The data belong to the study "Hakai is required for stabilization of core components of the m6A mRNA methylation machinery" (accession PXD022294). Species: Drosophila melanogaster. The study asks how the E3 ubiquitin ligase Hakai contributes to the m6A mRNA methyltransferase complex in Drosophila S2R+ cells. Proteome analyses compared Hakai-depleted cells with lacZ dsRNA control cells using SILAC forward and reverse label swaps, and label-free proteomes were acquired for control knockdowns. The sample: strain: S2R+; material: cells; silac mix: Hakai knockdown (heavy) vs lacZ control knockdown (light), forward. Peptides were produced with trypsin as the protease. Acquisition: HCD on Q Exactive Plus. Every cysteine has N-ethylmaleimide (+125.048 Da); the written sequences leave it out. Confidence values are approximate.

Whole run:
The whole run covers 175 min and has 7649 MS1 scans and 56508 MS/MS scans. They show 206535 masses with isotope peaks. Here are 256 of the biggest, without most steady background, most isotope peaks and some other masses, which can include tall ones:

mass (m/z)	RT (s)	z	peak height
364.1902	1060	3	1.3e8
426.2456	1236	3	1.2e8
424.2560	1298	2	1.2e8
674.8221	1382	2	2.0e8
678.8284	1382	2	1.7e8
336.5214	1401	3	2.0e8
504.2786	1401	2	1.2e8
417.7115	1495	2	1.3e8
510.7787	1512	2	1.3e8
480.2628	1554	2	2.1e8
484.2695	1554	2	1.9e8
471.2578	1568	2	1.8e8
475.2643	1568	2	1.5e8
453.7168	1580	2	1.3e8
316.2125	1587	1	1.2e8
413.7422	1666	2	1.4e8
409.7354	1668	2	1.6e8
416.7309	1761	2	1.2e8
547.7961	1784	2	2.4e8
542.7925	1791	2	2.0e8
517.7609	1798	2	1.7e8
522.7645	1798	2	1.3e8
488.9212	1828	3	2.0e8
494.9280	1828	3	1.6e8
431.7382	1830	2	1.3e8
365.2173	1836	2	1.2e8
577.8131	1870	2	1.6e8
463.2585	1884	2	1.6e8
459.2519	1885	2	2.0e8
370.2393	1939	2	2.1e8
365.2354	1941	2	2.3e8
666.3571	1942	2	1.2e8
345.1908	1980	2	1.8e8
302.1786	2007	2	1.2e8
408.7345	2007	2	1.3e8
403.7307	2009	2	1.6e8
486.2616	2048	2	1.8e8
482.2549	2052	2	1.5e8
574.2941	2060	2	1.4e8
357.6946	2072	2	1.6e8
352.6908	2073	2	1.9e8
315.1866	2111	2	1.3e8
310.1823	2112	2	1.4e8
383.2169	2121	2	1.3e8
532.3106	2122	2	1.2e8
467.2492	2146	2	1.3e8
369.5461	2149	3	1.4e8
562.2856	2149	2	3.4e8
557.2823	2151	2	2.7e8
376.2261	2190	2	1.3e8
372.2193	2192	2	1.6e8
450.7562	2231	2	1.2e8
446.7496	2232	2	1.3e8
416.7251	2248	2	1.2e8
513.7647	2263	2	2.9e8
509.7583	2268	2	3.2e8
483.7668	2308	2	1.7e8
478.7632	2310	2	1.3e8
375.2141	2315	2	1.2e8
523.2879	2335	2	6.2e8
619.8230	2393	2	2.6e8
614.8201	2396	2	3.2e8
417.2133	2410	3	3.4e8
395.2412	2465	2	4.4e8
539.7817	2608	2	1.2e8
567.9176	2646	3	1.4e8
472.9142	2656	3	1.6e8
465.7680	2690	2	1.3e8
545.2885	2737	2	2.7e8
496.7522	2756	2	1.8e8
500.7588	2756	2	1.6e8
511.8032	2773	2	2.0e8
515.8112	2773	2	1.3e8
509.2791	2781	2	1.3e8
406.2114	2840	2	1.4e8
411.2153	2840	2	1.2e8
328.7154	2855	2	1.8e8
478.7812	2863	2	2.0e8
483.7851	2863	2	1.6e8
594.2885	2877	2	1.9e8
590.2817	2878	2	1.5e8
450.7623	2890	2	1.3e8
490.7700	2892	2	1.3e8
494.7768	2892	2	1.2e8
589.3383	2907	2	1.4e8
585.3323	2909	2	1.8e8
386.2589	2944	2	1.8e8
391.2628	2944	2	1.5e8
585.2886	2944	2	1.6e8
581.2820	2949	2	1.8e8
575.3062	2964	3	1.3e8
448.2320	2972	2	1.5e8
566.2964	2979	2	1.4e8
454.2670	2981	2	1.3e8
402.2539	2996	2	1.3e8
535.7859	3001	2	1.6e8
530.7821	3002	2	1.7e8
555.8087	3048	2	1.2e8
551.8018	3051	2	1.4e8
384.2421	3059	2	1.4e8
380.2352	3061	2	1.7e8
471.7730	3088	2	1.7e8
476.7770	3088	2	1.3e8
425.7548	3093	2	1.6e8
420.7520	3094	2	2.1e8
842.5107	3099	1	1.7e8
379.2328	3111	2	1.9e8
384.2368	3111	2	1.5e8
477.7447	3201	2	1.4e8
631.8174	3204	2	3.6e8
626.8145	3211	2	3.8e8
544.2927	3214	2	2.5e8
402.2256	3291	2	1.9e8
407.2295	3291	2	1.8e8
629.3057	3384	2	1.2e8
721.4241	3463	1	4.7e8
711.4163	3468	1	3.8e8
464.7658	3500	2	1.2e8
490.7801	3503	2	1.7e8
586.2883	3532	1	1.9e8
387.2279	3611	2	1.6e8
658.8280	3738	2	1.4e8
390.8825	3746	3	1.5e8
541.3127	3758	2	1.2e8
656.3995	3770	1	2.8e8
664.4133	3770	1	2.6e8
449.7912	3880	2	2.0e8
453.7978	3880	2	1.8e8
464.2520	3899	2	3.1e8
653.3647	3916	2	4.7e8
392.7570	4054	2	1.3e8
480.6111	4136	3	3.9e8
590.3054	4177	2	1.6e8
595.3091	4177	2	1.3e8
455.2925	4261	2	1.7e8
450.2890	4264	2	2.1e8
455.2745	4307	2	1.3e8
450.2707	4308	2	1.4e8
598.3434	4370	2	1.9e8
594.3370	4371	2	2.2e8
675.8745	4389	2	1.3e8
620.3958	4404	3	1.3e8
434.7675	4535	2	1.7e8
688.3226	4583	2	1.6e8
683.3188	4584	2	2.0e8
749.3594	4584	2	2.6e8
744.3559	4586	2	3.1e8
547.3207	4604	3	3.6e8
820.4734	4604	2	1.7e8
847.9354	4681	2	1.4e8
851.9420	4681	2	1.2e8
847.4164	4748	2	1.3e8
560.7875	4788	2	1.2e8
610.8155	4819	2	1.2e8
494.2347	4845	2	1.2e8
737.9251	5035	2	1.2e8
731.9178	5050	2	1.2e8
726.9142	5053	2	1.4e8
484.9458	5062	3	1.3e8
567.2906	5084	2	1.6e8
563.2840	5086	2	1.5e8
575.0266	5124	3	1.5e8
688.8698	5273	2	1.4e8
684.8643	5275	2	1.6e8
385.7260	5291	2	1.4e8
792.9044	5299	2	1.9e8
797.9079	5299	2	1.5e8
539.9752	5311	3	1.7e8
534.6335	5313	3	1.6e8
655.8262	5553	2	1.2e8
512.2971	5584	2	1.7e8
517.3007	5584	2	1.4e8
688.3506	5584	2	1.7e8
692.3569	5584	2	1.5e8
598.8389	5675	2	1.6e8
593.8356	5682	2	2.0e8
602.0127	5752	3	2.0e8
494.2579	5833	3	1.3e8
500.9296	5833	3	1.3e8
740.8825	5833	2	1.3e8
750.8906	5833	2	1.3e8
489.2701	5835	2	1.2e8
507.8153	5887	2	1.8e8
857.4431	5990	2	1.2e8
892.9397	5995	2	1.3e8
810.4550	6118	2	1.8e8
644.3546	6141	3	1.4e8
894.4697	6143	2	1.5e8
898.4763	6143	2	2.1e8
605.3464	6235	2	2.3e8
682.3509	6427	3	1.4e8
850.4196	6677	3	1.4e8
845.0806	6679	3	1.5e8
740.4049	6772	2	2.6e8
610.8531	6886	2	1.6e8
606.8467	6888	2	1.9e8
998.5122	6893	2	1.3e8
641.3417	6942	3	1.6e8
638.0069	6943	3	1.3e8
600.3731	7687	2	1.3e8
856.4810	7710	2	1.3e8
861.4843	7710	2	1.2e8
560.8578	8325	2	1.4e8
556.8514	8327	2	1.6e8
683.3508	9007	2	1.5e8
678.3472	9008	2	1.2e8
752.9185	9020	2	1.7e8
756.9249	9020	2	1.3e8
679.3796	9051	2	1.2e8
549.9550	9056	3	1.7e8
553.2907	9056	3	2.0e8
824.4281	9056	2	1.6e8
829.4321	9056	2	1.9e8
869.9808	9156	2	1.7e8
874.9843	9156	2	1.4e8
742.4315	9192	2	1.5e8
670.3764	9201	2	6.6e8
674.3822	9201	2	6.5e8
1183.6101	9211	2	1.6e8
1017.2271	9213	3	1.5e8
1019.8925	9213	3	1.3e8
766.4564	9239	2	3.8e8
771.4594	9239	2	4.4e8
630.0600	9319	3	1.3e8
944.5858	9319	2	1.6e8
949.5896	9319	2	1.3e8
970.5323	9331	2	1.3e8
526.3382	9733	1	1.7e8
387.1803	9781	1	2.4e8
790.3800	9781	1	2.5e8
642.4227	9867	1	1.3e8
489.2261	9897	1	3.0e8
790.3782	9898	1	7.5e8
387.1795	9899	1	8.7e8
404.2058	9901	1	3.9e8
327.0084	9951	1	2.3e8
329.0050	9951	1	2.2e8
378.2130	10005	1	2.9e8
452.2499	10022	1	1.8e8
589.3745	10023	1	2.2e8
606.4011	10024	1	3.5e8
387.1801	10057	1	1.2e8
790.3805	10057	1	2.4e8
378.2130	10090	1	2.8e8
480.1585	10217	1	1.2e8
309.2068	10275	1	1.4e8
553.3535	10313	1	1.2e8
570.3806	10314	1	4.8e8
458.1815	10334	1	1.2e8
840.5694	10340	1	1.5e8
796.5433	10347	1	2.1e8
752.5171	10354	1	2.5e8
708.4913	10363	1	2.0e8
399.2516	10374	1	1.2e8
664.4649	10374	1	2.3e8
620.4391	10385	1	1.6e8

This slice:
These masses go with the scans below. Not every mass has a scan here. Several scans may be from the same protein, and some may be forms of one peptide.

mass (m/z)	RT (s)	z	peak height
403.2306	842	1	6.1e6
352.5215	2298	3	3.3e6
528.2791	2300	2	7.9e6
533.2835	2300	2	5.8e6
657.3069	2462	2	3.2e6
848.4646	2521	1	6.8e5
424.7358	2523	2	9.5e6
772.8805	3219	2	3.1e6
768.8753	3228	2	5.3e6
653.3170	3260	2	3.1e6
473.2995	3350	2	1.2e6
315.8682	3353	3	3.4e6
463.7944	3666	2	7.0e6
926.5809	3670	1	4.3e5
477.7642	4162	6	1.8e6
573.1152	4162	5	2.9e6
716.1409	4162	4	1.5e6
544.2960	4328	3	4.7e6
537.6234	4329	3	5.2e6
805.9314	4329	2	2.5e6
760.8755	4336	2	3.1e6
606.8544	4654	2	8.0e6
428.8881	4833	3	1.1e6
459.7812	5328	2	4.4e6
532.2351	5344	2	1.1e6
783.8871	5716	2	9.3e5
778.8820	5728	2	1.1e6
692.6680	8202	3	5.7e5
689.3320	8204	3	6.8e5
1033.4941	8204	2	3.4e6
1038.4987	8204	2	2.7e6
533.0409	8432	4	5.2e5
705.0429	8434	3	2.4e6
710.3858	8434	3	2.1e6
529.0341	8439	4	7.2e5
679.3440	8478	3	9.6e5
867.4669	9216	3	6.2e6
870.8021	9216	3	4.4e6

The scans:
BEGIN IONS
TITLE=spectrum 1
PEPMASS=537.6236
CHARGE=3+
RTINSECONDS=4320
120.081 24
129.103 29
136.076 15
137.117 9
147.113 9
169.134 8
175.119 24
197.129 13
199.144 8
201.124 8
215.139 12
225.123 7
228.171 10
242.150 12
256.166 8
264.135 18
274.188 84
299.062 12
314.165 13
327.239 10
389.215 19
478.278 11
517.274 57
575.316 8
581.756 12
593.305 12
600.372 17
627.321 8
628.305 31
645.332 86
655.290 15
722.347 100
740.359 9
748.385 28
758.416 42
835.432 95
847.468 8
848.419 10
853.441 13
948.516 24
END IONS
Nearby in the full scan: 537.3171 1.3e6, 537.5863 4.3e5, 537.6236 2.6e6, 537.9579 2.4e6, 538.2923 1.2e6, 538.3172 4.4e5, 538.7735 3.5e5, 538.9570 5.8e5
Likeliest peptide: EPLRDEILQQDVR - 99%
Fragment ions: y1 (175.119) | int. LQ (242.150) | y2 (274.188) | y5-H2O 2+ (314.165) | y3 (389.215) | b4-H2O (478.278) | y4 (517.274) | b5-H2O (593.305) | y5-H2O (627.321) | y5-NH3 (628.305) | y5 (645.332) | b6-H2O (722.347) | b6 (740.359) | y6 (758.416) | b7-H2O (835.432) | b7 (853.441) | b8-H2O (948.516)

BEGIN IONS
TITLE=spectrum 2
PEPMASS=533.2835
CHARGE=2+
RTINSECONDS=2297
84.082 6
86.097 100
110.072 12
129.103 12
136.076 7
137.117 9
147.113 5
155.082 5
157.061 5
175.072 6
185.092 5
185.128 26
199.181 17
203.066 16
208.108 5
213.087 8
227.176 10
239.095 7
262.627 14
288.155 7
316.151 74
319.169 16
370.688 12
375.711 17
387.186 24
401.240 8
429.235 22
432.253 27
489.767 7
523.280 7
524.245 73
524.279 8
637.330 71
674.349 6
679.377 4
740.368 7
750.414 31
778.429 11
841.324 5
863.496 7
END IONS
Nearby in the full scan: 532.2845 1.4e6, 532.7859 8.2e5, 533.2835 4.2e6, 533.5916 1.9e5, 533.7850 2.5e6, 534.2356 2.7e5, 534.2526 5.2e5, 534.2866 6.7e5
Likeliest peptide: SDLLLHSDR[Label:13C(6)15N(4)] - 99%
Fragment ions: imm. L/I (86.097) | imm. H (110.072) | a2 (175.072) | y1 (185.128) | int. LL-CO (199.181) | b2 (203.066) | int. LL (227.176) | y4 2+ (262.627) | a3 (288.155) | b3 (316.151) | y5 2+ (319.169) | y6 2+ (375.711) | y3 (387.186) | a4 (401.240) | b4 (429.235) | y7 2+ (432.253) | y8 2+ (489.767) | y4 (524.245) | parent-H2O 2+ (524.279) | y5 (637.330) | b6 (679.377) | y6 (750.414) | y7 (863.496)

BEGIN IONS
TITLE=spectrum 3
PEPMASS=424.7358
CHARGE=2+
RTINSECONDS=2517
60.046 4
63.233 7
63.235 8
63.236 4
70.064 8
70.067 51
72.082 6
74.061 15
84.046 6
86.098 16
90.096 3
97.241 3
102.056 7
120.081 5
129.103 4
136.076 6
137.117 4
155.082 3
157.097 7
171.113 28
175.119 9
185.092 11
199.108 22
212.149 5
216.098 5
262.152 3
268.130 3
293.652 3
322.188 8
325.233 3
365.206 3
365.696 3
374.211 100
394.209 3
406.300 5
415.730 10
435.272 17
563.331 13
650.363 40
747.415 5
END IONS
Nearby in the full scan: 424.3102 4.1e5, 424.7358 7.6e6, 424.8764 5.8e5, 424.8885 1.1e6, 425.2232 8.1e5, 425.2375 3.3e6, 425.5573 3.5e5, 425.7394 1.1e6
Likeliest peptide: TPSQIFR - 99%
Fragment ions: imm. P (70.064) | a1 (74.061) | imm. Q-NH3 (84.046) | imm. L/I (86.098) | imm. F (120.081) | int. PS-CO (157.097) | a2 (171.113) | y1 (175.119) | int. PS (185.092) | b2 (199.108) | int. SQ (216.098) | b3-H2O (268.130) | y2 (322.188) | y6-H2O 2+ (365.206) | y6-NH3 2+ (365.696) | y6 2+ (374.211) | parent-H2O 2+ (415.730) | y3 (435.272) | y4 (563.331) | y5 (650.363) | y6 (747.415)

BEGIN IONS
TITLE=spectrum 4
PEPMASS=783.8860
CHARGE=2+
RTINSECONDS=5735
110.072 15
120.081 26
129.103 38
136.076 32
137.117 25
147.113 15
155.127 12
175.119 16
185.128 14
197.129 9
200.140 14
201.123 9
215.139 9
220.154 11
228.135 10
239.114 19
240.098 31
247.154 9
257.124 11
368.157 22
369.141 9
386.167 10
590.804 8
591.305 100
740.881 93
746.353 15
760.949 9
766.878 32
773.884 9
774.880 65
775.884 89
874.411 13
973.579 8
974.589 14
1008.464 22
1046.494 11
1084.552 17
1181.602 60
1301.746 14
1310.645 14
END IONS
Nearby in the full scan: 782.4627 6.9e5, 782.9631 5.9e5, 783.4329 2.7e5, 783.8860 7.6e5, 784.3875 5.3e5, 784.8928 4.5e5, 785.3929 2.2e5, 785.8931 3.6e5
Likeliest peptide: QQEPPLQYCGLR[Label:13C(6)15N(4)] - 99%
Fragment ions: imm. Y (136.076) | y1 (185.128) | b2-H2O (239.114) | b2-NH3 (240.098) | b2 (257.124) | b3-H2O (368.157) | b3-NH3 (369.141) | b3 (386.167) | y9 2+ (591.305) | y5 (746.353) | parent-H2O 2+ (774.880) | y6 (874.411) | y8 (1084.552) | y9 (1181.602) | y10 (1310.645)

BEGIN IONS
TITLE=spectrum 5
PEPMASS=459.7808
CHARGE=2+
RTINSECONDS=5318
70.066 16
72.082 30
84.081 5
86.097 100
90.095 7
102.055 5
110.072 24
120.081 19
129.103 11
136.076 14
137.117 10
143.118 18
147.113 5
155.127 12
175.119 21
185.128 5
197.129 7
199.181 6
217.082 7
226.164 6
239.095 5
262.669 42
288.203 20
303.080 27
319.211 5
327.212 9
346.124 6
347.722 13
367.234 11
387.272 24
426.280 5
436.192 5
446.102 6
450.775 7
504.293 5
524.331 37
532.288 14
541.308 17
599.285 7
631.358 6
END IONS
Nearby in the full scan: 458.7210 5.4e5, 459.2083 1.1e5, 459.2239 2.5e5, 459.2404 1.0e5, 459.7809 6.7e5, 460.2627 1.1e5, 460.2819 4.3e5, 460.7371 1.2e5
Likeliest peptide: [Gln->pyro-Glu]-QLGIHVLR - 99%
Fragment ions: imm. V (72.082) | imm. L/I (86.097) | imm. H (110.072) | y1 (175.119) | a2 (197.129) | y4 2+ (262.669) | y2 (288.203) | y5 2+ (319.211) | y6 2+ (347.722) | y3 (387.272) | parent-H2O 2+ (450.775) | a5 (504.293) | y4 (524.331) | b5 (532.288) | b6 (631.358)

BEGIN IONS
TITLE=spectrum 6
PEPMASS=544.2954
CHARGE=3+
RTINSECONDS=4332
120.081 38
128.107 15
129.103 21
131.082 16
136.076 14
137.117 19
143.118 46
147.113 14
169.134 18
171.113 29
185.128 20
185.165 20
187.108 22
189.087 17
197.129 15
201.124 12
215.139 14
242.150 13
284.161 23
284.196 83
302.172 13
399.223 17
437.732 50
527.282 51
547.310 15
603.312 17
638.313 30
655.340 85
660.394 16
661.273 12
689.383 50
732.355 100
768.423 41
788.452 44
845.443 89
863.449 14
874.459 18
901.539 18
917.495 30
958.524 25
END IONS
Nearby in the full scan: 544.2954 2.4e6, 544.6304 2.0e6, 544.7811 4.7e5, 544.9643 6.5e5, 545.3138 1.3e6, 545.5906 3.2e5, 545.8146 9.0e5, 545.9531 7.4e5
Likeliest peptide: EPLR[Label:13C(6)15N(4)]DEILQQDVR[Label:13C(6)15N(4)] - 99%
Fragment ions: y1 (185.128) | int. LQ (242.150) | y2 (284.196) | y3 (399.223) | y4 (527.282) | b5-H2O (603.312) | y5-NH3 (638.313) | y5 (655.340) | b6-H2O (732.355) | y6 (768.423) | b7-H2O (845.443) | b7 (863.449) | b8-H2O (958.524)

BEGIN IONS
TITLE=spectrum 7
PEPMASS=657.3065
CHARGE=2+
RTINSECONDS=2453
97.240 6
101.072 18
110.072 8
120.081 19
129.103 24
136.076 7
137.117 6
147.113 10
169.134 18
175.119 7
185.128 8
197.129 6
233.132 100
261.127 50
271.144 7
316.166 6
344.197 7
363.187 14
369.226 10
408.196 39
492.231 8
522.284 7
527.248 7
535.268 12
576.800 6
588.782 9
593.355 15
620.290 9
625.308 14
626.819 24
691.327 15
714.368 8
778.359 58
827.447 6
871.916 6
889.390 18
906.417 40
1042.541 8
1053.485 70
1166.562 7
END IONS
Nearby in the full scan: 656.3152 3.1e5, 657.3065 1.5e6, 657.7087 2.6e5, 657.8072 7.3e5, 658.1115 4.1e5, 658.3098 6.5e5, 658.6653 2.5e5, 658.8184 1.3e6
Likeliest peptide: M[Oxidation]LFQSAQESEK - 99%
Fragment ions: imm. Q (101.072) | imm. F (120.081) | y1-H2O (129.103) | y1 (147.113) | b2-CH4SO (197.129) | a2 (233.132) | b2 (261.127) | b3-CH4SO (344.197) | y3 (363.187) | b3 (408.196) | y4 (492.231) | y9 2+ (527.248) | y5 (620.290) | parent-CH4SO 2+ (625.308) | y6 (691.327) | y7 (778.359) | y8-NH3 (889.390) | y8 (906.417) | y9 (1053.485) | y10 (1166.562)

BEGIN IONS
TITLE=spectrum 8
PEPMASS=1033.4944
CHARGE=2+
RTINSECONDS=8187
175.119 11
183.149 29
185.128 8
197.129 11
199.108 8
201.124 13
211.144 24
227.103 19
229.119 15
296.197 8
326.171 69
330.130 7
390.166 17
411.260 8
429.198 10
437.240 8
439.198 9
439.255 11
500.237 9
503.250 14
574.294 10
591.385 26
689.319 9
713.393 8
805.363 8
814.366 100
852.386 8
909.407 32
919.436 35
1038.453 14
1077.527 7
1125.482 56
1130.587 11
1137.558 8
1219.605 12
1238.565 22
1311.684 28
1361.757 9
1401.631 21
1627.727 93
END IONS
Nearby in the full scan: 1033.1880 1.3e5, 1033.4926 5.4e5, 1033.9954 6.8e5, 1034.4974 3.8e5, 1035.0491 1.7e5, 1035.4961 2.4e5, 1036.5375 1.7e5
Likeliest peptide: DLPLPEYLSEGYDEAQAR - 99%
Fragment ions: y1 (175.119) | int. LP-CO (183.149) | int. PE-CO (199.108) | a2 (201.124) | int. LP (211.144) | int. PE (227.103) | b2 (229.119) | b3 (326.171) | int. PEY (390.166) | a4 (411.260) | int. PLPE (437.240) | b4 (439.255) | int. LPEY (503.250) | y5 (574.294) | y6 (689.319) | y14-H2O 2+ (805.363) | y14 2+ (814.366) | y7 (852.386) | y8 (909.407) | y16 2+ (919.436) | y9 (1038.453) | y10 (1125.482) | y11 (1238.565) | y12 (1401.631) | y14 (1627.727)

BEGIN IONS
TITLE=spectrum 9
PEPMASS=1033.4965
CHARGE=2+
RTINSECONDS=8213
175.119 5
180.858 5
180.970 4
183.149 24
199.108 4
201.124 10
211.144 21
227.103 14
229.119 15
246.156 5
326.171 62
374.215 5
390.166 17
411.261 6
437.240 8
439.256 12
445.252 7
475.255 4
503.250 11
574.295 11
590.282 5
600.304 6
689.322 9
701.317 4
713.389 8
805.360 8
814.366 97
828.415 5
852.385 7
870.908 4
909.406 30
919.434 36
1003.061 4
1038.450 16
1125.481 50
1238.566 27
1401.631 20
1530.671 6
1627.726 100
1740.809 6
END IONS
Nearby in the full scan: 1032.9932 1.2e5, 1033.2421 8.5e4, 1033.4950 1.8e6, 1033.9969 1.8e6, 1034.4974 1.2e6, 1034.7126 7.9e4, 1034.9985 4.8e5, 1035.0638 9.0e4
Same precursor as scan 8 and at about the same time. Shared peaks include scan 8's y8, y9, y10, y11, y12, y14, y14 2+ and y16 2+.
Likeliest peptide: DLPLPEYLSEGYDEAQAR - 99%
Fragment ions: y1 (175.119) | int. LP-CO (183.149) | int. PE-CO (199.108) | a2 (201.124) | int. LP (211.144) | int. PE (227.103) | b2 (229.119) | y2 (246.156) | b3 (326.171) | y3 (374.215) | int. PEY (390.166) | a4 (411.261) | int. PLPE (437.240) | b4 (439.256) | y4 (445.252) | int. LPEY (503.250) | y5 (574.295) | int. PEYLS (590.282) | int. PLPEY (600.304) | y6 (689.322) | y12 2+ (701.317) | int. PLPEYL (713.389) | y14-H2O 2+ (805.360) | y14 2+ (814.366) | b7 (828.415) | y7 (852.385) | y15 2+ (870.908) | y8 (909.406) | y16 2+ (919.434) | y9 (1038.450) | y10 (1125.481) | y11 (1238.566) | y12 (1401.631) | y13 (1530.671) | y14 (1627.726) | y15 (1740.809)

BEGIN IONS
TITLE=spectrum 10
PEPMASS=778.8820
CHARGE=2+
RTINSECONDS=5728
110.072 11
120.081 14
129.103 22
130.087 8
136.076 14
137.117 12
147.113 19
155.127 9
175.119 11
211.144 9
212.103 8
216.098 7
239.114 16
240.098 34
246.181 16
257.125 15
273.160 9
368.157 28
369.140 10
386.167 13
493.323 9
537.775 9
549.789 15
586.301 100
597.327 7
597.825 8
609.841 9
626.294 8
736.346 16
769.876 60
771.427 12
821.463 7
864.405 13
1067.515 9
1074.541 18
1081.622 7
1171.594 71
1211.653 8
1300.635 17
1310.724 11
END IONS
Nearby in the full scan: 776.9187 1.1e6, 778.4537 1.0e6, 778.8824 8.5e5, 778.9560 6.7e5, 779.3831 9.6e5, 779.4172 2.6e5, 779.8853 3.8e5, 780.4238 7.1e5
Relative to scan 4, this peptide measures about 10.01 Da lighter. The peaks in common include scan 4's b2 and b3. Moved by the same mass: that scan's y1 to 175.119, y5 to 736.346, y6 to 864.405, y8 to 1074.541, y9 to 1171.594.
Likeliest peptide: QQEPPLQYCGLR - 99%
Fragment ions: imm. Y (136.076) | y1 (175.119) | int. PL (211.144) | b2-H2O (239.114) | b2-NH3 (240.098) | b2 (257.125) | b3-H2O (368.157) | b3-NH3 (369.140) | b3 (386.167) | y8 2+ (537.775) | y9 2+ (586.301) | y5 (736.346) | parent-H2O 2+ (769.876) | y6 (864.405) | y8 (1074.541) | y9 (1171.594) | y10 (1300.635)

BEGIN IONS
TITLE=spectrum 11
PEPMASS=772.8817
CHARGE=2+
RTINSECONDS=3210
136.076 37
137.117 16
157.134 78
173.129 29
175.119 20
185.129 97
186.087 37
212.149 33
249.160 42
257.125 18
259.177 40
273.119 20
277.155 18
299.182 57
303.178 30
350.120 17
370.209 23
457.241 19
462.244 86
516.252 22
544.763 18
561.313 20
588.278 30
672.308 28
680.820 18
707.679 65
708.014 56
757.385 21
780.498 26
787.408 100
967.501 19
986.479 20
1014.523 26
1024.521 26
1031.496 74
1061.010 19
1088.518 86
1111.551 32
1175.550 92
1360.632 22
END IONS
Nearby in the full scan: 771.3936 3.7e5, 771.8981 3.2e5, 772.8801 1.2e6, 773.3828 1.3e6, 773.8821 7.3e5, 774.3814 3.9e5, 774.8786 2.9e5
Likeliest peptide: ALGQSGPM[Oxidation]PEVYSGK[Label:13C(6)15N(2)] - 99%
Fragment ions: imm. Y (136.076) | y1-H2O (137.117) | a2 (157.134) | b2 (185.129) | int. GQ (186.087) | y2 (212.149) | int. GQS (273.119) | y3 (299.182) | b4 (370.209) | b5 (457.241) | y4 (462.244) | y9 2+ (516.252) | y10 2+ (544.763) | y5 (561.313) | y11 2+ (588.278) | y13-NH3 2+ (672.308) | y13 2+ (680.820) | y7 (787.408) | y9-CH4SO (967.501) | y10-CH4SO (1024.521) | y9 (1031.496) | y10 (1088.518) | y11-CH4SO (1111.551) | y11 (1175.550) | y13 (1360.632)

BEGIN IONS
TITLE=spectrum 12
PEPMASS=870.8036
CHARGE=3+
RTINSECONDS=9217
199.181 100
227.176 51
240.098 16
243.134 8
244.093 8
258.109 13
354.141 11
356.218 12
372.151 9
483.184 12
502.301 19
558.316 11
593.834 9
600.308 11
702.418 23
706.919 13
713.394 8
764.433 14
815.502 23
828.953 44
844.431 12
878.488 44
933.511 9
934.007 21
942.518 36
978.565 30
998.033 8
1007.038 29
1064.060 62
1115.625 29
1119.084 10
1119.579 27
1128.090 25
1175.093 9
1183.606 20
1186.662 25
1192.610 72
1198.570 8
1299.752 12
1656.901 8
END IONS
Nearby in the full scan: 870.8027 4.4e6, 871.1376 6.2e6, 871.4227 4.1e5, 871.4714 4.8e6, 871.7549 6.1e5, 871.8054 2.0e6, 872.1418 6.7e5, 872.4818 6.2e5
Likeliest peptide: LIEQNEQVEDLLAHYITVGLFR[Label:13C(6)15N(4)] - 99%
Fragment ions: a2 (199.181) | b2 (227.176) | int. EQ-H2O (240.098) | int. IE (243.134) | int. NE (244.093) | int. EQ (258.109) | int. EQN-H2O (354.141) | b3 (356.218) | int. EQN (372.151) | y4 (502.301) | y9 2+ (558.316) | y10 2+ (593.834) | y6 (702.418) | y12 2+ (706.919) | y13 2+ (764.433) | y7 (815.502) | y14 2+ (828.953) | y15 2+ (878.488) | y16-H2O 2+ (933.511) | y16-NH3 2+ (934.007) | y16 2+ (942.518) | y8 (978.565) | y17-H2O 2+ (998.033) | y17 2+ (1007.038) | y18 2+ (1064.060) | y9 (1115.625) | y19-H2O 2+ (1119.084) | y19-NH3 2+ (1119.579) | y19 2+ (1128.090) | y20-H2O 2+ (1183.606) | y10 (1186.662) | y20 2+ (1192.610) | b10 (1198.570) | y11 (1299.752) | y14 (1656.901)

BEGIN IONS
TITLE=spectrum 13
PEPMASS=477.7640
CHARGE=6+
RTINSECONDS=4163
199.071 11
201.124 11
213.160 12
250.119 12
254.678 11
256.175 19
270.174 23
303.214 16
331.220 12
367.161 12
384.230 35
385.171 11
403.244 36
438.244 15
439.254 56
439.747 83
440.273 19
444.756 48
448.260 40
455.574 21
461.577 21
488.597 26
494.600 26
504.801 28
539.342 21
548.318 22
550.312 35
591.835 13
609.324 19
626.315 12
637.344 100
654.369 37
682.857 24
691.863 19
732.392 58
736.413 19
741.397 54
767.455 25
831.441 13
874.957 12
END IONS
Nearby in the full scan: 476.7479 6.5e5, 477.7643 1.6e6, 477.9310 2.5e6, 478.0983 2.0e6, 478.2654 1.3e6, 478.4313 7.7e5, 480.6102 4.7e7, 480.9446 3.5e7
Likeliest peptide: LVEHHLSTLQHSVPTSSLQLDVHKR - 99%
Fragment ions: int. LS (201.124) | b2 (213.160) | y4 2+ (270.174) | y2 (303.214) | y6 2+ (384.230) | y7-H2O 2+ (439.254) | y7-NH3 2+ (439.747) | y3 (440.273) | y7 2+ (448.260) | b12 3+ (461.577) | b13 3+ (494.600) | y8 2+ (504.801) | y4 (539.342) | y9 2+ (548.318) | y10 2+ (591.835) | y5-NH3 (637.344) | y5 (654.369) | b12-H2O 2+ (682.857) | b12 2+ (691.863) | b13-H2O 2+ (732.392) | b13 2+ (741.397) | y6 (767.455) | b15-H2O 2+ (831.441) | b16-H2O 2+ (874.957)

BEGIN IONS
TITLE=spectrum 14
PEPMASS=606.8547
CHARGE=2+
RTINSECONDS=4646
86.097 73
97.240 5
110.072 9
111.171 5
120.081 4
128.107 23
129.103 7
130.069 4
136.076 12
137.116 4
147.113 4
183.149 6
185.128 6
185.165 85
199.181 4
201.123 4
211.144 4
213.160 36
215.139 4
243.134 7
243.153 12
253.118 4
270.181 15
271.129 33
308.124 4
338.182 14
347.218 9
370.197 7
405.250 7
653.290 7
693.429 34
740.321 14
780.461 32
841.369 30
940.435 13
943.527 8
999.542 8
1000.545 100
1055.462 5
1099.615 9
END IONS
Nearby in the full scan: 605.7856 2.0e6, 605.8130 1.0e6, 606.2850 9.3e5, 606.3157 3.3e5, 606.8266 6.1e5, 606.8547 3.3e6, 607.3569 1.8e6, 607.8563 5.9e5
Likeliest peptide: IVGYSPQVALR[Label:13C(6)15N(4)] - 99%
Fragment ions: imm. L/I (86.097) | imm. Y (136.076) | y1 (185.128) | a2 (185.165) | b2 (213.160) | b3 (270.181) | int. GYS (308.124) | y6 2+ (347.218) | y6 (693.429) | y7 (780.461) | y8 (943.527) | y9 (1000.545) | y10 (1099.615)

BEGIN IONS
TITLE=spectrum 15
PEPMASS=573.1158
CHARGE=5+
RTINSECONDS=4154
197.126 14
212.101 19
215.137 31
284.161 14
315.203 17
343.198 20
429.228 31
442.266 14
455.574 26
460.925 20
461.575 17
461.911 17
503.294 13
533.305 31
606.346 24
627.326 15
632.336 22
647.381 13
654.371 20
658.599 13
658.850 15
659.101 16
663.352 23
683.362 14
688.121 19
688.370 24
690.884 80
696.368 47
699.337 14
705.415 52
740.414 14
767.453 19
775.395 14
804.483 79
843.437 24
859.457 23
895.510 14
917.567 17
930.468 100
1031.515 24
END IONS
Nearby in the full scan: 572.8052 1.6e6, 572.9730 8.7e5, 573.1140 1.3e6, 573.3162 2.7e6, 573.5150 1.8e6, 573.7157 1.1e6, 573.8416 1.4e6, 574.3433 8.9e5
The same neutral mass as scan 13, at another charge and at about the same time. The peaks in common include that scan's b12 3+, y5 and y6.
Likeliest peptide: LVEHHLSTLQHSVPTSSLQLDVHKR - 60%
Fragment ions: y12 3+ (460.925) | b12 3+ (461.575) | b12 3+ 13C (461.911) | y5 (654.371) | y12 2+ (690.884) | y13 2+ (740.414) | y6 (767.453) | y7 (895.510)
Probably co-isolated: ITSFYATVSR (2+, m/z 572.81): b2 (215.137) | y5 (533.305) | y6 (696.368) | y7 (843.437) | y8 (930.468) | y9 (1031.515)

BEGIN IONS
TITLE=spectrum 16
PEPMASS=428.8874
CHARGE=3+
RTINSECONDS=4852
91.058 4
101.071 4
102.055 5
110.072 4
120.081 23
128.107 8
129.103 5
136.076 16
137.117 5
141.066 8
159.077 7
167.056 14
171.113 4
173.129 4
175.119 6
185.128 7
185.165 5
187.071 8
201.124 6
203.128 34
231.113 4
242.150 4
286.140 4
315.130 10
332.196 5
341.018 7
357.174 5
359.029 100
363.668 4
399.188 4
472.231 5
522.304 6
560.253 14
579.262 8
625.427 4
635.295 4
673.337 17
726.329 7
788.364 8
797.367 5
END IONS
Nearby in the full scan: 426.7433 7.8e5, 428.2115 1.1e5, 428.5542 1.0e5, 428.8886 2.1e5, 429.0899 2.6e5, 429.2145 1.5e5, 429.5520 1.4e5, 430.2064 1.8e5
Likeliest peptide: QFVLAFDDHGK[Label:13C(6)15N(2)] - 45%
Fragment ions: a1 (101.071) | imm. H (110.072) | imm. F (120.081) | y1-H2O (137.117) | y6 2+ (363.668) | y7 2+ (399.188) | y5 (579.262) | y6 (726.329) | y7 (797.367)

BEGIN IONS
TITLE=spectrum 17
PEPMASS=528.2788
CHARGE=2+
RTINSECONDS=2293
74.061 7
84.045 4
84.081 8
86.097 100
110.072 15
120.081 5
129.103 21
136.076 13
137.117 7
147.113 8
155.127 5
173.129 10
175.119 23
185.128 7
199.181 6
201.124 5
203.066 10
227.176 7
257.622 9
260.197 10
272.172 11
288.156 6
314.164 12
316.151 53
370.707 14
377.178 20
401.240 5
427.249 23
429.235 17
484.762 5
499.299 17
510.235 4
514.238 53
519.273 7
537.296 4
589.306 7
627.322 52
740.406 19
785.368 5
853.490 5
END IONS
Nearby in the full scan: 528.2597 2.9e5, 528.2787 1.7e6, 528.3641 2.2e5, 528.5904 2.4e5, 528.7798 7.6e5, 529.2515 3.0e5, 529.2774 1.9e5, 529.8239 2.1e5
Against scan 2, the neutral mass is about 10.01 Da lighter. Recurring here: that scan's b2, b3 and b4. Shifted by that mass, divided by the ion's charge: that scan's y1 to 175.119, y3 to 377.178, y4 to 514.238, y4 2+ to 257.622, y5 to 627.322.
Likeliest peptide: SDLLLHSDR - 99%
Fragment ions: imm. L/I (86.097) | imm. H (110.072) | y1 (175.119) | int. LL-CO (199.181) | b2 (203.066) | int. LL (227.176) | y4 2+ (257.622) | a3 (288.156) | y5 2+ (314.164) | b3 (316.151) | y6 2+ (370.707) | y3 (377.178) | a4 (401.240) | y7 2+ (427.249) | b4 (429.235) | y8 2+ (484.762) | y4 (514.238) | parent-H2O 2+ (519.273) | y5 (627.322) | y6 (740.406) | y7 (853.490)

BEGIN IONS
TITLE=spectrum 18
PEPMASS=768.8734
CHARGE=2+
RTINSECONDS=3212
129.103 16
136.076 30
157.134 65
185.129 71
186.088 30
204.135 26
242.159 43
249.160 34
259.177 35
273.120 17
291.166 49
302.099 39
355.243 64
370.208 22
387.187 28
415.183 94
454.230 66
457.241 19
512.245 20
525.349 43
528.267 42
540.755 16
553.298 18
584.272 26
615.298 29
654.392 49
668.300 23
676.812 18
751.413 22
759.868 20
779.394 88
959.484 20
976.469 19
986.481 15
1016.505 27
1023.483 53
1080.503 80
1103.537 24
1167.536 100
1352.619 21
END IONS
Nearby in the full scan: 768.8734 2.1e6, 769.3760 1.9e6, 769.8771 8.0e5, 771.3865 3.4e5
Against scan 11, the neutral mass is about 8.02 Da lighter. Shared peaks include that scan's b2, b4 and b5. Moved by the same mass: scan 11's y2 to 204.135, y3 to 291.166, y4 to 454.230, y5 to 553.298, y7 to 779.394.
Likeliest peptide: ALGQSGPM[Oxidation]PEVYSGK - 99%
Fragment ions: y1-H2O (129.103) | imm. Y (136.076) | a2 (157.134) | b2 (185.129) | int. GQ (186.088) | y2 (204.135) | int. GQS (273.120) | y3 (291.166) | b4 (370.208) | y4 (454.230) | b5 (457.241) | y9 2+ (512.245) | y10 2+ (540.755) | y5 (553.298) | y11 2+ (584.272) | y13-NH3 2+ (668.300) | y13 2+ (676.812) | parent-H2O 2+ (759.868) | y7 (779.394) | y9-CH4SO (959.484) | y10-CH4SO (1016.505) | y9 (1023.483) | y10 (1080.503) | y11-CH4SO (1103.537) | y11 (1167.536) | y13 (1352.619)

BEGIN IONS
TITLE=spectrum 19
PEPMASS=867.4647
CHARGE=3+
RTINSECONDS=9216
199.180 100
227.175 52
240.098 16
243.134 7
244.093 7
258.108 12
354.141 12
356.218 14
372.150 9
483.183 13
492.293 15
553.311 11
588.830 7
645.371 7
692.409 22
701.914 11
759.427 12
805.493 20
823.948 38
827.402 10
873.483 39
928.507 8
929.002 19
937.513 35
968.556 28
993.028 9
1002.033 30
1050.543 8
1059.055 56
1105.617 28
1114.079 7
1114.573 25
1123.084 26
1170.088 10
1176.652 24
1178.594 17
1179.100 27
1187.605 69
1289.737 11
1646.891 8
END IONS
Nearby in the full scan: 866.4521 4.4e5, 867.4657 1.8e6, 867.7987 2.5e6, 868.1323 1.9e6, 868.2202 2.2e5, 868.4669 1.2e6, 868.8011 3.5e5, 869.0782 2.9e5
Against scan 12, the neutral mass is about 10.02 Da lighter. Shared peaks include scan 12's b2 and b3. Moved by the same mass: that scan's y4 to 492.293, y6 to 692.409, y7 to 805.493, y8 to 968.556, y9 to 1105.617.
Likeliest peptide: LIEQNEQVEDLLAHYITVGLFR - 99%
Fragment ions: a2 (199.180) | b2 (227.175) | int. EQ-H2O (240.098) | int. IE (243.134) | int. NE (244.093) | int. EQ (258.108) | int. EQN-H2O (354.141) | b3 (356.218) | int. EQN (372.150) | y4 (492.293) | y9 2+ (553.311) | y10 2+ (588.830) | y11 2+ (645.371) | y6 (692.409) | y12 2+ (701.914) | y13 2+ (759.427) | y7 (805.493) | y14 2+ (823.948) | y15 2+ (873.483) | y16-H2O 2+ (928.507) | y16-NH3 2+ (929.002) | y16 2+ (937.513) | y8 (968.556) | y17-H2O 2+ (993.028) | y17 2+ (1002.033) | y18-NH3 2+ (1050.543) | y18 2+ (1059.055) | y9 (1105.617) | y19-H2O 2+ (1114.079) | y19-NH3 2+ (1114.573) | y19 2+ (1123.084) | y10 (1176.652) | y20-H2O 2+ (1178.594) | y20-NH3 2+ (1179.100) | y20 2+ (1187.605) | y11 (1289.737) | y14 (1646.891)

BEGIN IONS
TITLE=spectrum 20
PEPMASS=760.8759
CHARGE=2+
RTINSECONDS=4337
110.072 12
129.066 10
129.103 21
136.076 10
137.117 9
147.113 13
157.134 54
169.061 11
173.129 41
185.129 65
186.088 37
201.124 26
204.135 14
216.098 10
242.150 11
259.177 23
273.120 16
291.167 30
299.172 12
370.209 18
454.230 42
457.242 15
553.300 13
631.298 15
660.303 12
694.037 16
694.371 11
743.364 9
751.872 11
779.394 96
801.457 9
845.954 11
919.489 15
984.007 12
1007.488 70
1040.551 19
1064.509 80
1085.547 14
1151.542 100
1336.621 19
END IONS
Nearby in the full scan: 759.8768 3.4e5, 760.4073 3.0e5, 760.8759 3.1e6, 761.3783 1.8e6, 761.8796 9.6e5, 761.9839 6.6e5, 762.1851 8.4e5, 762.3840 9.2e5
Compared with scan 18, this peptide measures about 15.99 Da lighter. Shared peaks include that scan's b2, b4, b5, y2, y3, y4, y5 and y7. Shifted by that mass: scan 18's y9 to 1007.488, y10 to 1064.509, y11 to 1151.542, y13 to 1336.621.
Likeliest peptide: ALGQSGPMPEVYSGK - 99%
Fragment ions: y1-H2O (129.103) | imm. Y (136.076) | y1 (147.113) | a2 (157.134) | b2 (185.129) | int. GQ (186.088) | y2 (204.135) | int. QS (216.098) | b3 (242.150) | int. GQS (273.120) | y3 (291.167) | int. LGQ (299.172) | b4 (370.209) | y4 (454.230) | b5 (457.242) | y5 (553.300) | y12-H2O 2+ (631.298) | y13-NH3 2+ (660.303) | parent-H2O 2+ (751.872) | y7 (779.394) | y9 (1007.488) | y10 (1064.509) | y11 (1151.542) | y13 (1336.621)

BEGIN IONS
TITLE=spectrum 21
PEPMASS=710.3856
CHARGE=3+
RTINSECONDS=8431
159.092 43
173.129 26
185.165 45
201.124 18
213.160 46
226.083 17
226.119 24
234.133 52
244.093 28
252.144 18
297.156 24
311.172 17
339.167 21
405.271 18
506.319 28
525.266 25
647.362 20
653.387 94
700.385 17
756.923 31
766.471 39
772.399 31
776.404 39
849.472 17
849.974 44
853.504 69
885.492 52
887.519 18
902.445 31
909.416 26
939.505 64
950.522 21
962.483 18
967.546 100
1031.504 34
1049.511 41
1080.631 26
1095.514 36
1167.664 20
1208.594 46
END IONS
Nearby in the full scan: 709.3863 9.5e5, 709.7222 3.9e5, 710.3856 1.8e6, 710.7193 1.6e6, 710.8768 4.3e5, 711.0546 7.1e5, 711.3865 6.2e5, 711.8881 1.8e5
Likeliest peptide: DK[Label:13C(6)15N(2)]PQAVEWSLNSIFTHLK[Label:13C(6)15N(2)] - 99%
Fragment ions: imm. W (159.092) | int. SL-CO (173.129) | int. SL (201.124) | int. PQ (226.119) | b2-H2O (234.133) | b2 (252.144) | int. PQA (297.156) | y3 (405.271) | y4 (506.319) | b9 2+ (525.266) | b6 (647.362) | y5 (653.387) | y6 (766.471) | b7 (776.404) | y7 (853.504) | y16 2+ (939.505) | y8-NH3 (950.522) | b8 (962.483) | y8 (967.546) | b9-H2O (1031.504) | b9 (1049.511) | y9 (1080.631) | y10 (1167.664)

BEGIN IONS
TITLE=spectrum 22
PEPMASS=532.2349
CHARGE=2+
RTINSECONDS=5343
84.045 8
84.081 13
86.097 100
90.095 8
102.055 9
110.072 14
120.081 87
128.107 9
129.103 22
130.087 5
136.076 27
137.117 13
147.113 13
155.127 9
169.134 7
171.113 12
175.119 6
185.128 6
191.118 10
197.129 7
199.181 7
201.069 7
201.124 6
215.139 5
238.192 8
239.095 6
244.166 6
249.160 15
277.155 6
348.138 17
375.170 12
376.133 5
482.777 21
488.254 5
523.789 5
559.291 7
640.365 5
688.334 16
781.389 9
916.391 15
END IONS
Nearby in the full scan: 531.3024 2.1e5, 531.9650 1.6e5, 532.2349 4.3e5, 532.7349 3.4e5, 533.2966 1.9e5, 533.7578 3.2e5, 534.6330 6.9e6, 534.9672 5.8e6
Likeliest peptide: FCEALCK - 98%
Fragment ions: imm. E-H2O (84.045) | imm. K-NH3 (84.081) | imm. L/I (86.097) | imm. E (102.055) | imm. F (120.081) | y1-H2O (129.103) | y1-NH3 (130.087) | y1 (147.113) | int. AL (185.128) | a2 (348.138) | y2 (375.170) | b2 (376.133) | y3 (488.254) | y4 (559.291) | y5 (688.334) | y6 (916.391)

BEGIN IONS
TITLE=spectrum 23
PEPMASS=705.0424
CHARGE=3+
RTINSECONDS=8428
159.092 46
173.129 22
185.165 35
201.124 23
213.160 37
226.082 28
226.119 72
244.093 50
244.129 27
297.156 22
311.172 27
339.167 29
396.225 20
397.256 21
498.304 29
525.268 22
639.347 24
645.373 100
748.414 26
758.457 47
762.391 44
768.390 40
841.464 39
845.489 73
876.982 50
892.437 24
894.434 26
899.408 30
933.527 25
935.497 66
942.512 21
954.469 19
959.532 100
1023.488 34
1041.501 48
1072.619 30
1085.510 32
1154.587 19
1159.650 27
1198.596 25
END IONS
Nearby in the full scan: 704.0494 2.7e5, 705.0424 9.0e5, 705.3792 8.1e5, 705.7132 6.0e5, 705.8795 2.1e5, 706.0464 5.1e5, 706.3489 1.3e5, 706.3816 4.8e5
Likeliest peptide: DKPQAVEWSLNSIFTHLK - 99%
Fragment ions: imm. W (159.092) | int. SL-CO (173.129) | int. SL (201.124) | b2-H2O (226.119) | b2 (244.129) | int. PQA (297.156) | b6-H2O 2+ (311.172) | int. PQAV (396.225) | y3 (397.256) | y4 (498.304) | int. PQAVE (525.268) | b6 (639.347) | y5 (645.373) | y6 (758.457) | b7 (768.390) | y7 (845.489) | y16 2+ (935.497) | y8-NH3 (942.512) | b8 (954.469) | y8 (959.532) | b9-H2O (1023.488) | b9 (1041.501) | y9 (1072.619) | b10 (1154.587) | y10 (1159.650)

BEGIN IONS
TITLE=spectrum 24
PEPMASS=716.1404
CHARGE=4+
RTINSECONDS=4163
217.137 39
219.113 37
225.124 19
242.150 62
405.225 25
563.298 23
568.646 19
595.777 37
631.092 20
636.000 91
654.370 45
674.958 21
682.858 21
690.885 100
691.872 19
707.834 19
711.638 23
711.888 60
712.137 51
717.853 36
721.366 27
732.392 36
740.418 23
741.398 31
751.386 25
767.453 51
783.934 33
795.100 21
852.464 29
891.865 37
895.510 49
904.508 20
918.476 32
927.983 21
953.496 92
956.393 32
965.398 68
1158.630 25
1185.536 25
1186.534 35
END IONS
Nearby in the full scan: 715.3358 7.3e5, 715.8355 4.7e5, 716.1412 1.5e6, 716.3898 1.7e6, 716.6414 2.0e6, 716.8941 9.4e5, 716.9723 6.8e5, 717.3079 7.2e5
Same neutral mass as scan 13, at another charge and at about the same time. The peaks in common include scan 13's b13 2+, y5 and y6.
Likeliest peptide: LVEHHLSTLQHSVPTSSLQLDVHKR - 90%
Fragment ions: int. LQ (242.150) | y15 3+ (568.646) | y5 (654.370) | b12-H2O 2+ (682.858) | y12 2+ (690.885) | parent-H2O 4+ (711.638) | parent-NH3 4+ (711.888) | parent-NH3 4+ 13C (712.137) | b13-H2O 2+ (732.392) | y13 2+ (740.418) | b13 2+ (741.398) | y6 (767.453) | y14 2+ (783.934) | y21 3+ (795.100) | y15 2+ (852.464) | y7 (895.510) | b17-H2O 2+ (918.476) | b10 (1158.630)

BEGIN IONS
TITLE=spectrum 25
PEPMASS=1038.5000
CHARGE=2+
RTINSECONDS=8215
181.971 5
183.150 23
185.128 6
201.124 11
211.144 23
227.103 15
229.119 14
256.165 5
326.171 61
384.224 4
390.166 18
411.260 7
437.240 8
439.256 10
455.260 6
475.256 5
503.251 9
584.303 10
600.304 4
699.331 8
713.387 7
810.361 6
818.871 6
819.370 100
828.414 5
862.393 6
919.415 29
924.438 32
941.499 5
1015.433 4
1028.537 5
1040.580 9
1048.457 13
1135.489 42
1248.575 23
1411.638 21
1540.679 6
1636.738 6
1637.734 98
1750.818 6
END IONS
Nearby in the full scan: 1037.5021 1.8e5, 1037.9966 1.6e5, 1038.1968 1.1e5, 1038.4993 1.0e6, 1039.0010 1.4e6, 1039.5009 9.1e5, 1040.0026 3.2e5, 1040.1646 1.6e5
Compared with scan 9, this peptide measures about 10.01 Da heavier. Recurring here: scan 9's b2, b3, b4 and b7. Moved by the same mass: scan 9's y1 to 185.128, y2 to 256.165, y3 to 384.224, y4 to 455.260, y5 to 584.303.
Likeliest peptide: DLPLPEYLSEGYDEAQAR[Label:13C(6)15N(4)] - 99%
Fragment ions: int. LP-CO (183.150) | y1 (185.128) | a2 (201.124) | int. LP (211.144) | int. PE (227.103) | b2 (229.119) | y2 (256.165) | b3 (326.171) | y3 (384.224) | int. PEY (390.166) | a4 (411.260) | int. PLPE (437.240) | b4 (439.256) | y4 (455.260) | int. LPEY (503.251) | y5 (584.303) | int. PLPEY (600.304) | y6 (699.331) | int. PLPEYL (713.387) | y14-H2O 2+ (810.361) | y14 2+ (819.370) | b7 (828.414) | y7 (862.393) | y8 (919.415) | y16 2+ (924.438) | b8 (941.499) | b9 (1028.537) | y9 (1048.457) | y10 (1135.489) | y11 (1248.575) | y12 (1411.638) | y13 (1540.679) | y14 (1637.734) | y15 (1750.818)

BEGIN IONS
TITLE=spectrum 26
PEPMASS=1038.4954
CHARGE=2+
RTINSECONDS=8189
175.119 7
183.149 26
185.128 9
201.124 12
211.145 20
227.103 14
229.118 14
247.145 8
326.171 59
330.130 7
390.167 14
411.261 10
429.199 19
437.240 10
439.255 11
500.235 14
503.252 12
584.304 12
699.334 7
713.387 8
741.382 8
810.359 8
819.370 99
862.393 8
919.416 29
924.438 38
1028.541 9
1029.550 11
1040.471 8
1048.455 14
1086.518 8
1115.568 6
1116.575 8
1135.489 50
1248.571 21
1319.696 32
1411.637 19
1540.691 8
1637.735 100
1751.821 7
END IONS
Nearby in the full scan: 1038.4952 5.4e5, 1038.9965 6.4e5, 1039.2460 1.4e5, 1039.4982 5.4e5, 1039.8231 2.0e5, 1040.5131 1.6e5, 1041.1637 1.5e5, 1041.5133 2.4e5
The same precursor as scan 25 and at about the same time. The peaks in common include that scan's y9, y10, y11, y12, y13, y14, y14 2+ and y16 2+.
Likeliest peptide: DLPLPEYLSEGYDEAQAR[Label:13C(6)15N(4)] - 99%
Fragment ions: int. LP-CO (183.149) | y1 (185.128) | a2 (201.124) | int. LP (211.145) | int. PE (227.103) | b2 (229.118) | b3 (326.171) | int. PEY (390.167) | a4 (411.261) | int. PLPE (437.240) | b4 (439.255) | int. LPEY (503.252) | y5 (584.304) | y6 (699.334) | int. PLPEYL (713.387) | y14-H2O 2+ (810.359) | y14 2+ (819.370) | y7 (862.393) | y8 (919.416) | y16 2+ (924.438) | b9 (1028.541) | b9 13C (1029.550) | y9 (1048.455) | y10 (1135.489) | y11 (1248.571) | y12 (1411.637) | y13 (1540.691) | y14 (1637.735)

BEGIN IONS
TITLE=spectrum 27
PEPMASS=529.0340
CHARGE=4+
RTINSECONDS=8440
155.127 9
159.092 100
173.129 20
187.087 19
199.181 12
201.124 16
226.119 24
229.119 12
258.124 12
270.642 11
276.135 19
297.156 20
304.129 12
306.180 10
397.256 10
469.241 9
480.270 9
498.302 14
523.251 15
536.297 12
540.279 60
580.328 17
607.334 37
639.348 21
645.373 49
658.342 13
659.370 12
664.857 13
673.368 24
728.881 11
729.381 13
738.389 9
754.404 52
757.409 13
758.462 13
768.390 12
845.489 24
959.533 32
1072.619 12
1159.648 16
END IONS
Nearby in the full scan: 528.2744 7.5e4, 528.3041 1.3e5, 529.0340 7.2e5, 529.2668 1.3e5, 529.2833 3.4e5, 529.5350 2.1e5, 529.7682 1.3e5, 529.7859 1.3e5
Same neutral mass as scan 23, at another charge and at about the same time. Recurring here: scan 23's y3, y4, y5, y6, y7, y8, y9 and y10.
Likeliest peptide: DKPQAVEWSLNSIFTHLK - 99%
Fragment ions: imm. W (159.092) | int. SL-CO (173.129) | int. SL (201.124) | b2-H2O (226.119) | int. VE (229.119) | b5 2+ (270.642) | int. PQA (297.156) | y3 (397.256) | b4 (469.241) | y8 2+ (480.270) | y4 (498.302) | b5-NH3 (523.251) | b5 (540.279) | y10 2+ (580.328) | b6 (639.348) | y5 (645.373) | y11-NH3 2+ (664.857) | y11 2+ (673.368) | y12-H2O 2+ (728.881) | y12-NH3 2+ (729.381) | y6 (758.462) | b7 (768.390) | y7 (845.489) | y8 (959.533) | y9 (1072.619) | y10 (1159.648)

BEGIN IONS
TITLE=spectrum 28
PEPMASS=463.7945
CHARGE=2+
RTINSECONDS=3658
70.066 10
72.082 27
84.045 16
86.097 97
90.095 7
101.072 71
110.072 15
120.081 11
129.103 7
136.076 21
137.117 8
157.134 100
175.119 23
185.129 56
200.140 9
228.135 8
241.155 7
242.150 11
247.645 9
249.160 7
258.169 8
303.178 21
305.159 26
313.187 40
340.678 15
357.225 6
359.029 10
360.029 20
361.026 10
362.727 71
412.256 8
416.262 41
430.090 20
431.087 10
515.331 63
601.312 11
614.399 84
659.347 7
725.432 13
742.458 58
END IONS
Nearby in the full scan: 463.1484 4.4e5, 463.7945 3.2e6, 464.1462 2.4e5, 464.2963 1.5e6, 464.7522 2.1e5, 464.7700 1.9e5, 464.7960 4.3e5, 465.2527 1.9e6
Likeliest peptide: ALQVVLQR - 99%
Fragment ions: imm. V (72.082) | imm. Q-NH3 (84.045) | imm. L/I (86.097) | imm. Q (101.072) | a2 (157.134) | y1 (175.119) | b2 (185.129) | int. QV-CO (200.140) | int. QV (228.135) | int. LQ (242.150) | y4 2+ (258.169) | y2 (303.178) | b3 (313.187) | b4 (412.256) | y3 (416.262) | y4 (515.331) | y5 (614.399) | y6-NH3 (725.432) | y6 (742.458)

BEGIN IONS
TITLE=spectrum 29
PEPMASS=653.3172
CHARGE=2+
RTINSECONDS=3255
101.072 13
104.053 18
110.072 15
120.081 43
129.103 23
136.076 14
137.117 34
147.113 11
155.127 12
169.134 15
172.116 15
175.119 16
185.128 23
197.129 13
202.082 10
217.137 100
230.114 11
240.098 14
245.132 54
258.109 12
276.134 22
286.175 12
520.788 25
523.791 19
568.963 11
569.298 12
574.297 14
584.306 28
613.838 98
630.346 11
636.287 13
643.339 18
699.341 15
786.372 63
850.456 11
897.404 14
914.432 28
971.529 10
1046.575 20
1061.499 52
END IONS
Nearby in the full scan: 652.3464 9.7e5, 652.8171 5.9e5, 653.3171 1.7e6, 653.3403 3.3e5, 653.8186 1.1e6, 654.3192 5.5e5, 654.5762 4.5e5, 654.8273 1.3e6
Likeliest peptide: MLFQSAQESEK[Label:13C(6)15N(2)] - 99%
Fragment ions: imm. Q (101.072) | imm. M (104.053) | imm. F (120.081) | y1-H2O (137.117) | y1 (155.127) | a2 (217.137) | int. QE-CO (230.114) | int. QE-H2O (240.098) | b2 (245.132) | int. QE (258.109) | int. FQ (276.134) | y6 (699.341) | y7 (786.372) | y8-NH3 (897.404) | y8 (914.432) | y9 (1061.499)

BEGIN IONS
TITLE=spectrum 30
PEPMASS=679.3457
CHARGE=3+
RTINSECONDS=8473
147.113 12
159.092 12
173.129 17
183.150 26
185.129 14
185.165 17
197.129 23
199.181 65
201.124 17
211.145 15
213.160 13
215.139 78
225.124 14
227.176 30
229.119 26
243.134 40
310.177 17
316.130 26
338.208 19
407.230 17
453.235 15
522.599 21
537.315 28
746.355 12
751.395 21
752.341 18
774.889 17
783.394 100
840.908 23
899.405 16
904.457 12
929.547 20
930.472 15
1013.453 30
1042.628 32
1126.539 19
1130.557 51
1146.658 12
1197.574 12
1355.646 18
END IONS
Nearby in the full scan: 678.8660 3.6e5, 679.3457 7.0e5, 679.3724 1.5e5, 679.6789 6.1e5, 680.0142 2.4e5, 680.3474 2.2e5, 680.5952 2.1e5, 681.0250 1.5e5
Likeliest peptide: ELLDPLGTALNFSM[Oxidation]AHYK - 99%
Fragment ions: y1 (147.113) | int. PL-CO (183.150) | int. AL (185.129) | int. LL-CO (199.181) | int. LD-CO (201.124) | int. PL (211.145) | a2 (215.139) | b2-H2O (225.124) | int. LL (227.176) | int. LD (229.119) | b2 (243.134) | y2 (310.177) | b3-H2O (338.208) | b4-H2O (453.235) | y14-CH4SO 2+ (751.395) | y6 (752.341) | y14 2+ (783.394) | y15 2+ (840.908) | y7 (899.405) | y8 (1013.453) | y9 (1126.539) | y10 (1197.574) | y12 (1355.646)

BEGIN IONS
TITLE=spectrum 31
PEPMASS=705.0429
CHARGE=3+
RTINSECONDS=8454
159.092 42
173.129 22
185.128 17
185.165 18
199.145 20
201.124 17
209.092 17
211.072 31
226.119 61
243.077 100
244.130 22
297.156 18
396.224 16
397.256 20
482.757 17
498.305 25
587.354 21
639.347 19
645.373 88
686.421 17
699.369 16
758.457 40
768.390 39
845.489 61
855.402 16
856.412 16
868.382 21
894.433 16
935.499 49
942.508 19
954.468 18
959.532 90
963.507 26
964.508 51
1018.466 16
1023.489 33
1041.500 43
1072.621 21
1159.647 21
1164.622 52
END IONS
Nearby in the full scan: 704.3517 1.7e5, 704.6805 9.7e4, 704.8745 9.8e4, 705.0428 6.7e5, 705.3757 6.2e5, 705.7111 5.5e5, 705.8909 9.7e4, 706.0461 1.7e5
Same neutral mass as scan 27, at another charge and at about the same time. Shared peaks include that scan's y3, y4, y5, y6, y7, y8, y9 and y10.
Likeliest peptide: DKPQAVEWSLNSIFTHLK - 99%
Fragment ions: imm. W (159.092) | int. SL-CO (173.129) | int. SL (201.124) | b2-H2O (226.119) | b2 (244.130) | int. PQA (297.156) | int. PQAV (396.224) | y3 (397.256) | y4 (498.305) | b6 (639.347) | y5 (645.373) | parent-NH3 3+ (699.369) | y6 (758.457) | b7 (768.390) | y7 (845.489) | y16 2+ (935.499) | y8-NH3 (942.508) | b8 (954.468) | y8 (959.532) | b9-H2O (1023.489) | b9 (1041.500) | y9 (1072.621) | y10 (1159.647)

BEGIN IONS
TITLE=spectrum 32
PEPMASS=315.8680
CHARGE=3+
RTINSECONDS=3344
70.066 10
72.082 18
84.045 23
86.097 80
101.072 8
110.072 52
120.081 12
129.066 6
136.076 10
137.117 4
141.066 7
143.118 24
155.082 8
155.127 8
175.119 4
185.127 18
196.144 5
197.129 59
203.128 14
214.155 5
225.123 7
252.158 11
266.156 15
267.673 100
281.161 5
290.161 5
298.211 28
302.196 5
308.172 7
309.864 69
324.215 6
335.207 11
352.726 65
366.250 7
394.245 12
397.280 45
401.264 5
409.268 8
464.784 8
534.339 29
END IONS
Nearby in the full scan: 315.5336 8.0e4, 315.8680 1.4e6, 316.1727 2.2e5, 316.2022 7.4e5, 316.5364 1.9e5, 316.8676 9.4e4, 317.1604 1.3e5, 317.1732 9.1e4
Likeliest peptide: QLGIHVLR[Label:13C(6)15N(4)] - 99%
Fragment ions: imm. V (72.082) | imm. Q-NH3 (84.045) | imm. L/I (86.097) | a1 (101.072) | imm. H (110.072) | y1 (185.127) | a2 (214.155) | b2-NH3 (225.123) | b5-H2O 2+ (266.156) | y4 2+ (267.673) | b3-H2O (281.161) | y2 (298.211) | int. GIH (308.172) | parent-H2O 3+ (309.864) | y5 2+ (324.215) | y6 2+ (352.726) | b4-H2O (394.245) | y3 (397.280) | y7 2+ (409.268) | y4 (534.339)

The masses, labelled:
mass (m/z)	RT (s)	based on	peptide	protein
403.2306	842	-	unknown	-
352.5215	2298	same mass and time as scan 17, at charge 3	SDLLLHSDR	RE73310p (Q7JRC9)
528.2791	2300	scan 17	SDLLLHSDR	RE73310p (Q7JRC9)
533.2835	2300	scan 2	SDLLLHSDR[Label:13C(6)15N(4)]	RE73310p (Q7JRC9)
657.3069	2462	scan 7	M[Oxidation]LFQSAQESEK	RE73310p (Q7JRC9)
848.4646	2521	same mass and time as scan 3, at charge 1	TPSQIFR	RE73310p (Q7JRC9)
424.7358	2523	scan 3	TPSQIFR	RE73310p (Q7JRC9)
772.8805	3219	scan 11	ALGQSGPM[Oxidation]PEVYSGK[Label:13C(6)15N(2)]	RE73310p (Q7JRC9)
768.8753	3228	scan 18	ALGQSGPM[Oxidation]PEVYSGK	RE73310p (Q7JRC9)
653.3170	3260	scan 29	MLFQSAQESEK[Label:13C(6)15N(2)]	RE73310p (Q7JRC9)
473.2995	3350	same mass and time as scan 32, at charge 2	QLGIHVLR[Label:13C(6)15N(4)]	RE73310p (Q7JRC9)
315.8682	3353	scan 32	QLGIHVLR[Label:13C(6)15N(4)]	RE73310p (Q7JRC9)
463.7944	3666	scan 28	ALQVVLQR	RE73310p (Q7JRC9)
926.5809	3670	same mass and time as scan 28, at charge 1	ALQVVLQR	RE73310p (Q7JRC9)
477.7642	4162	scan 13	LVEHHLSTLQHSVPTSSLQLDVHKR	RE73310p (Q7JRC9)
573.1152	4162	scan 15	LVEHHLSTLQHSVPTSSLQLDVHKR (uncertain)	RE73310p (Q7JRC9), if the peptide is right
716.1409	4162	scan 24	LVEHHLSTLQHSVPTSSLQLDVHKR	RE73310p (Q7JRC9)
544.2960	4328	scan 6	EPLR[Label:13C(6)15N(4)]DEILQQDVR[Label:13C(6)15N(4)]	RE73310p (Q7JRC9)
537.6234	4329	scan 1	EPLRDEILQQDVR	RE73310p (Q7JRC9)
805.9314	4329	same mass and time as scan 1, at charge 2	EPLRDEILQQDVR	RE73310p (Q7JRC9)
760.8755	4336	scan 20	ALGQSGPMPEVYSGK	RE73310p (Q7JRC9)
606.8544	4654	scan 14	IVGYSPQVALR[Label:13C(6)15N(4)]	RE73310p (Q7JRC9)
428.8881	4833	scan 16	QFVLAFDDHGK[Label:13C(6)15N(2)] (only a guess)	RE73310p (Q7JRC9), if the peptide is right
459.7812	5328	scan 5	[Gln->pyro-Glu]-QLGIHVLR	RE73310p (Q7JRC9)
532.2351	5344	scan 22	FCEALCK	RE73310p (Q7JRC9)
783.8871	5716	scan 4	QQEPPLQYCGLR[Label:13C(6)15N(4)]	RE73310p (Q7JRC9)
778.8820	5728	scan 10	QQEPPLQYCGLR	RE73310p (Q7JRC9)
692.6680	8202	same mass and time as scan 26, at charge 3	DLPLPEYLSEGYDEAQAR[Label:13C(6)15N(4)]	RE73310p (Q7JRC9)
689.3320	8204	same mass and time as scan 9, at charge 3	DLPLPEYLSEGYDEAQAR	RE73310p (Q7JRC9)
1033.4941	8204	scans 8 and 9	DLPLPEYLSEGYDEAQAR	RE73310p (Q7JRC9)
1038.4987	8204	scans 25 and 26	DLPLPEYLSEGYDEAQAR[Label:13C(6)15N(4)]	RE73310p (Q7JRC9)
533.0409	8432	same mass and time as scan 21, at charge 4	DK[Label:13C(6)15N(2)]PQAVEWSLNSIFTHLK[Label:13C(6)15N(2)]	RE73310p (Q7JRC9)
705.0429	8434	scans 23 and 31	DKPQAVEWSLNSIFTHLK	RE73310p (Q7JRC9)
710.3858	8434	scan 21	DK[Label:13C(6)15N(2)]PQAVEWSLNSIFTHLK[Label:13C(6)15N(2)]	RE73310p (Q7JRC9)
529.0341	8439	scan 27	DKPQAVEWSLNSIFTHLK	RE73310p (Q7JRC9)
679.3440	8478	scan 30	ELLDPLGTALNFSM[Oxidation]AHYK	RE73310p (Q7JRC9)
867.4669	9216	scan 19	LIEQNEQVEDLLAHYITVGLFR	RE73310p (Q7JRC9)
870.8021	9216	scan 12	LIEQNEQVEDLLAHYITVGLFR[Label:13C(6)15N(4)]	RE73310p (Q7JRC9)

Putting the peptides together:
- Scans 1, 2, 3, 4, 5, 6, 7, 8, 9, 10, 11, 12, 13, 14, 17, 18, 19, 20, 21, 22, 23, 24, 25, 26, 27, 28, 29, 30, 31 and 32: 15 peptides of RE73310p (CG30493;CG30496;l(2)08492, Q7JRC9). These scans cover residues 37-47, 122-129, 133-210, 350-412, 454-468, 487-495 and 527-544 of its 635 residues. Scans 15 and 16 may belong here too.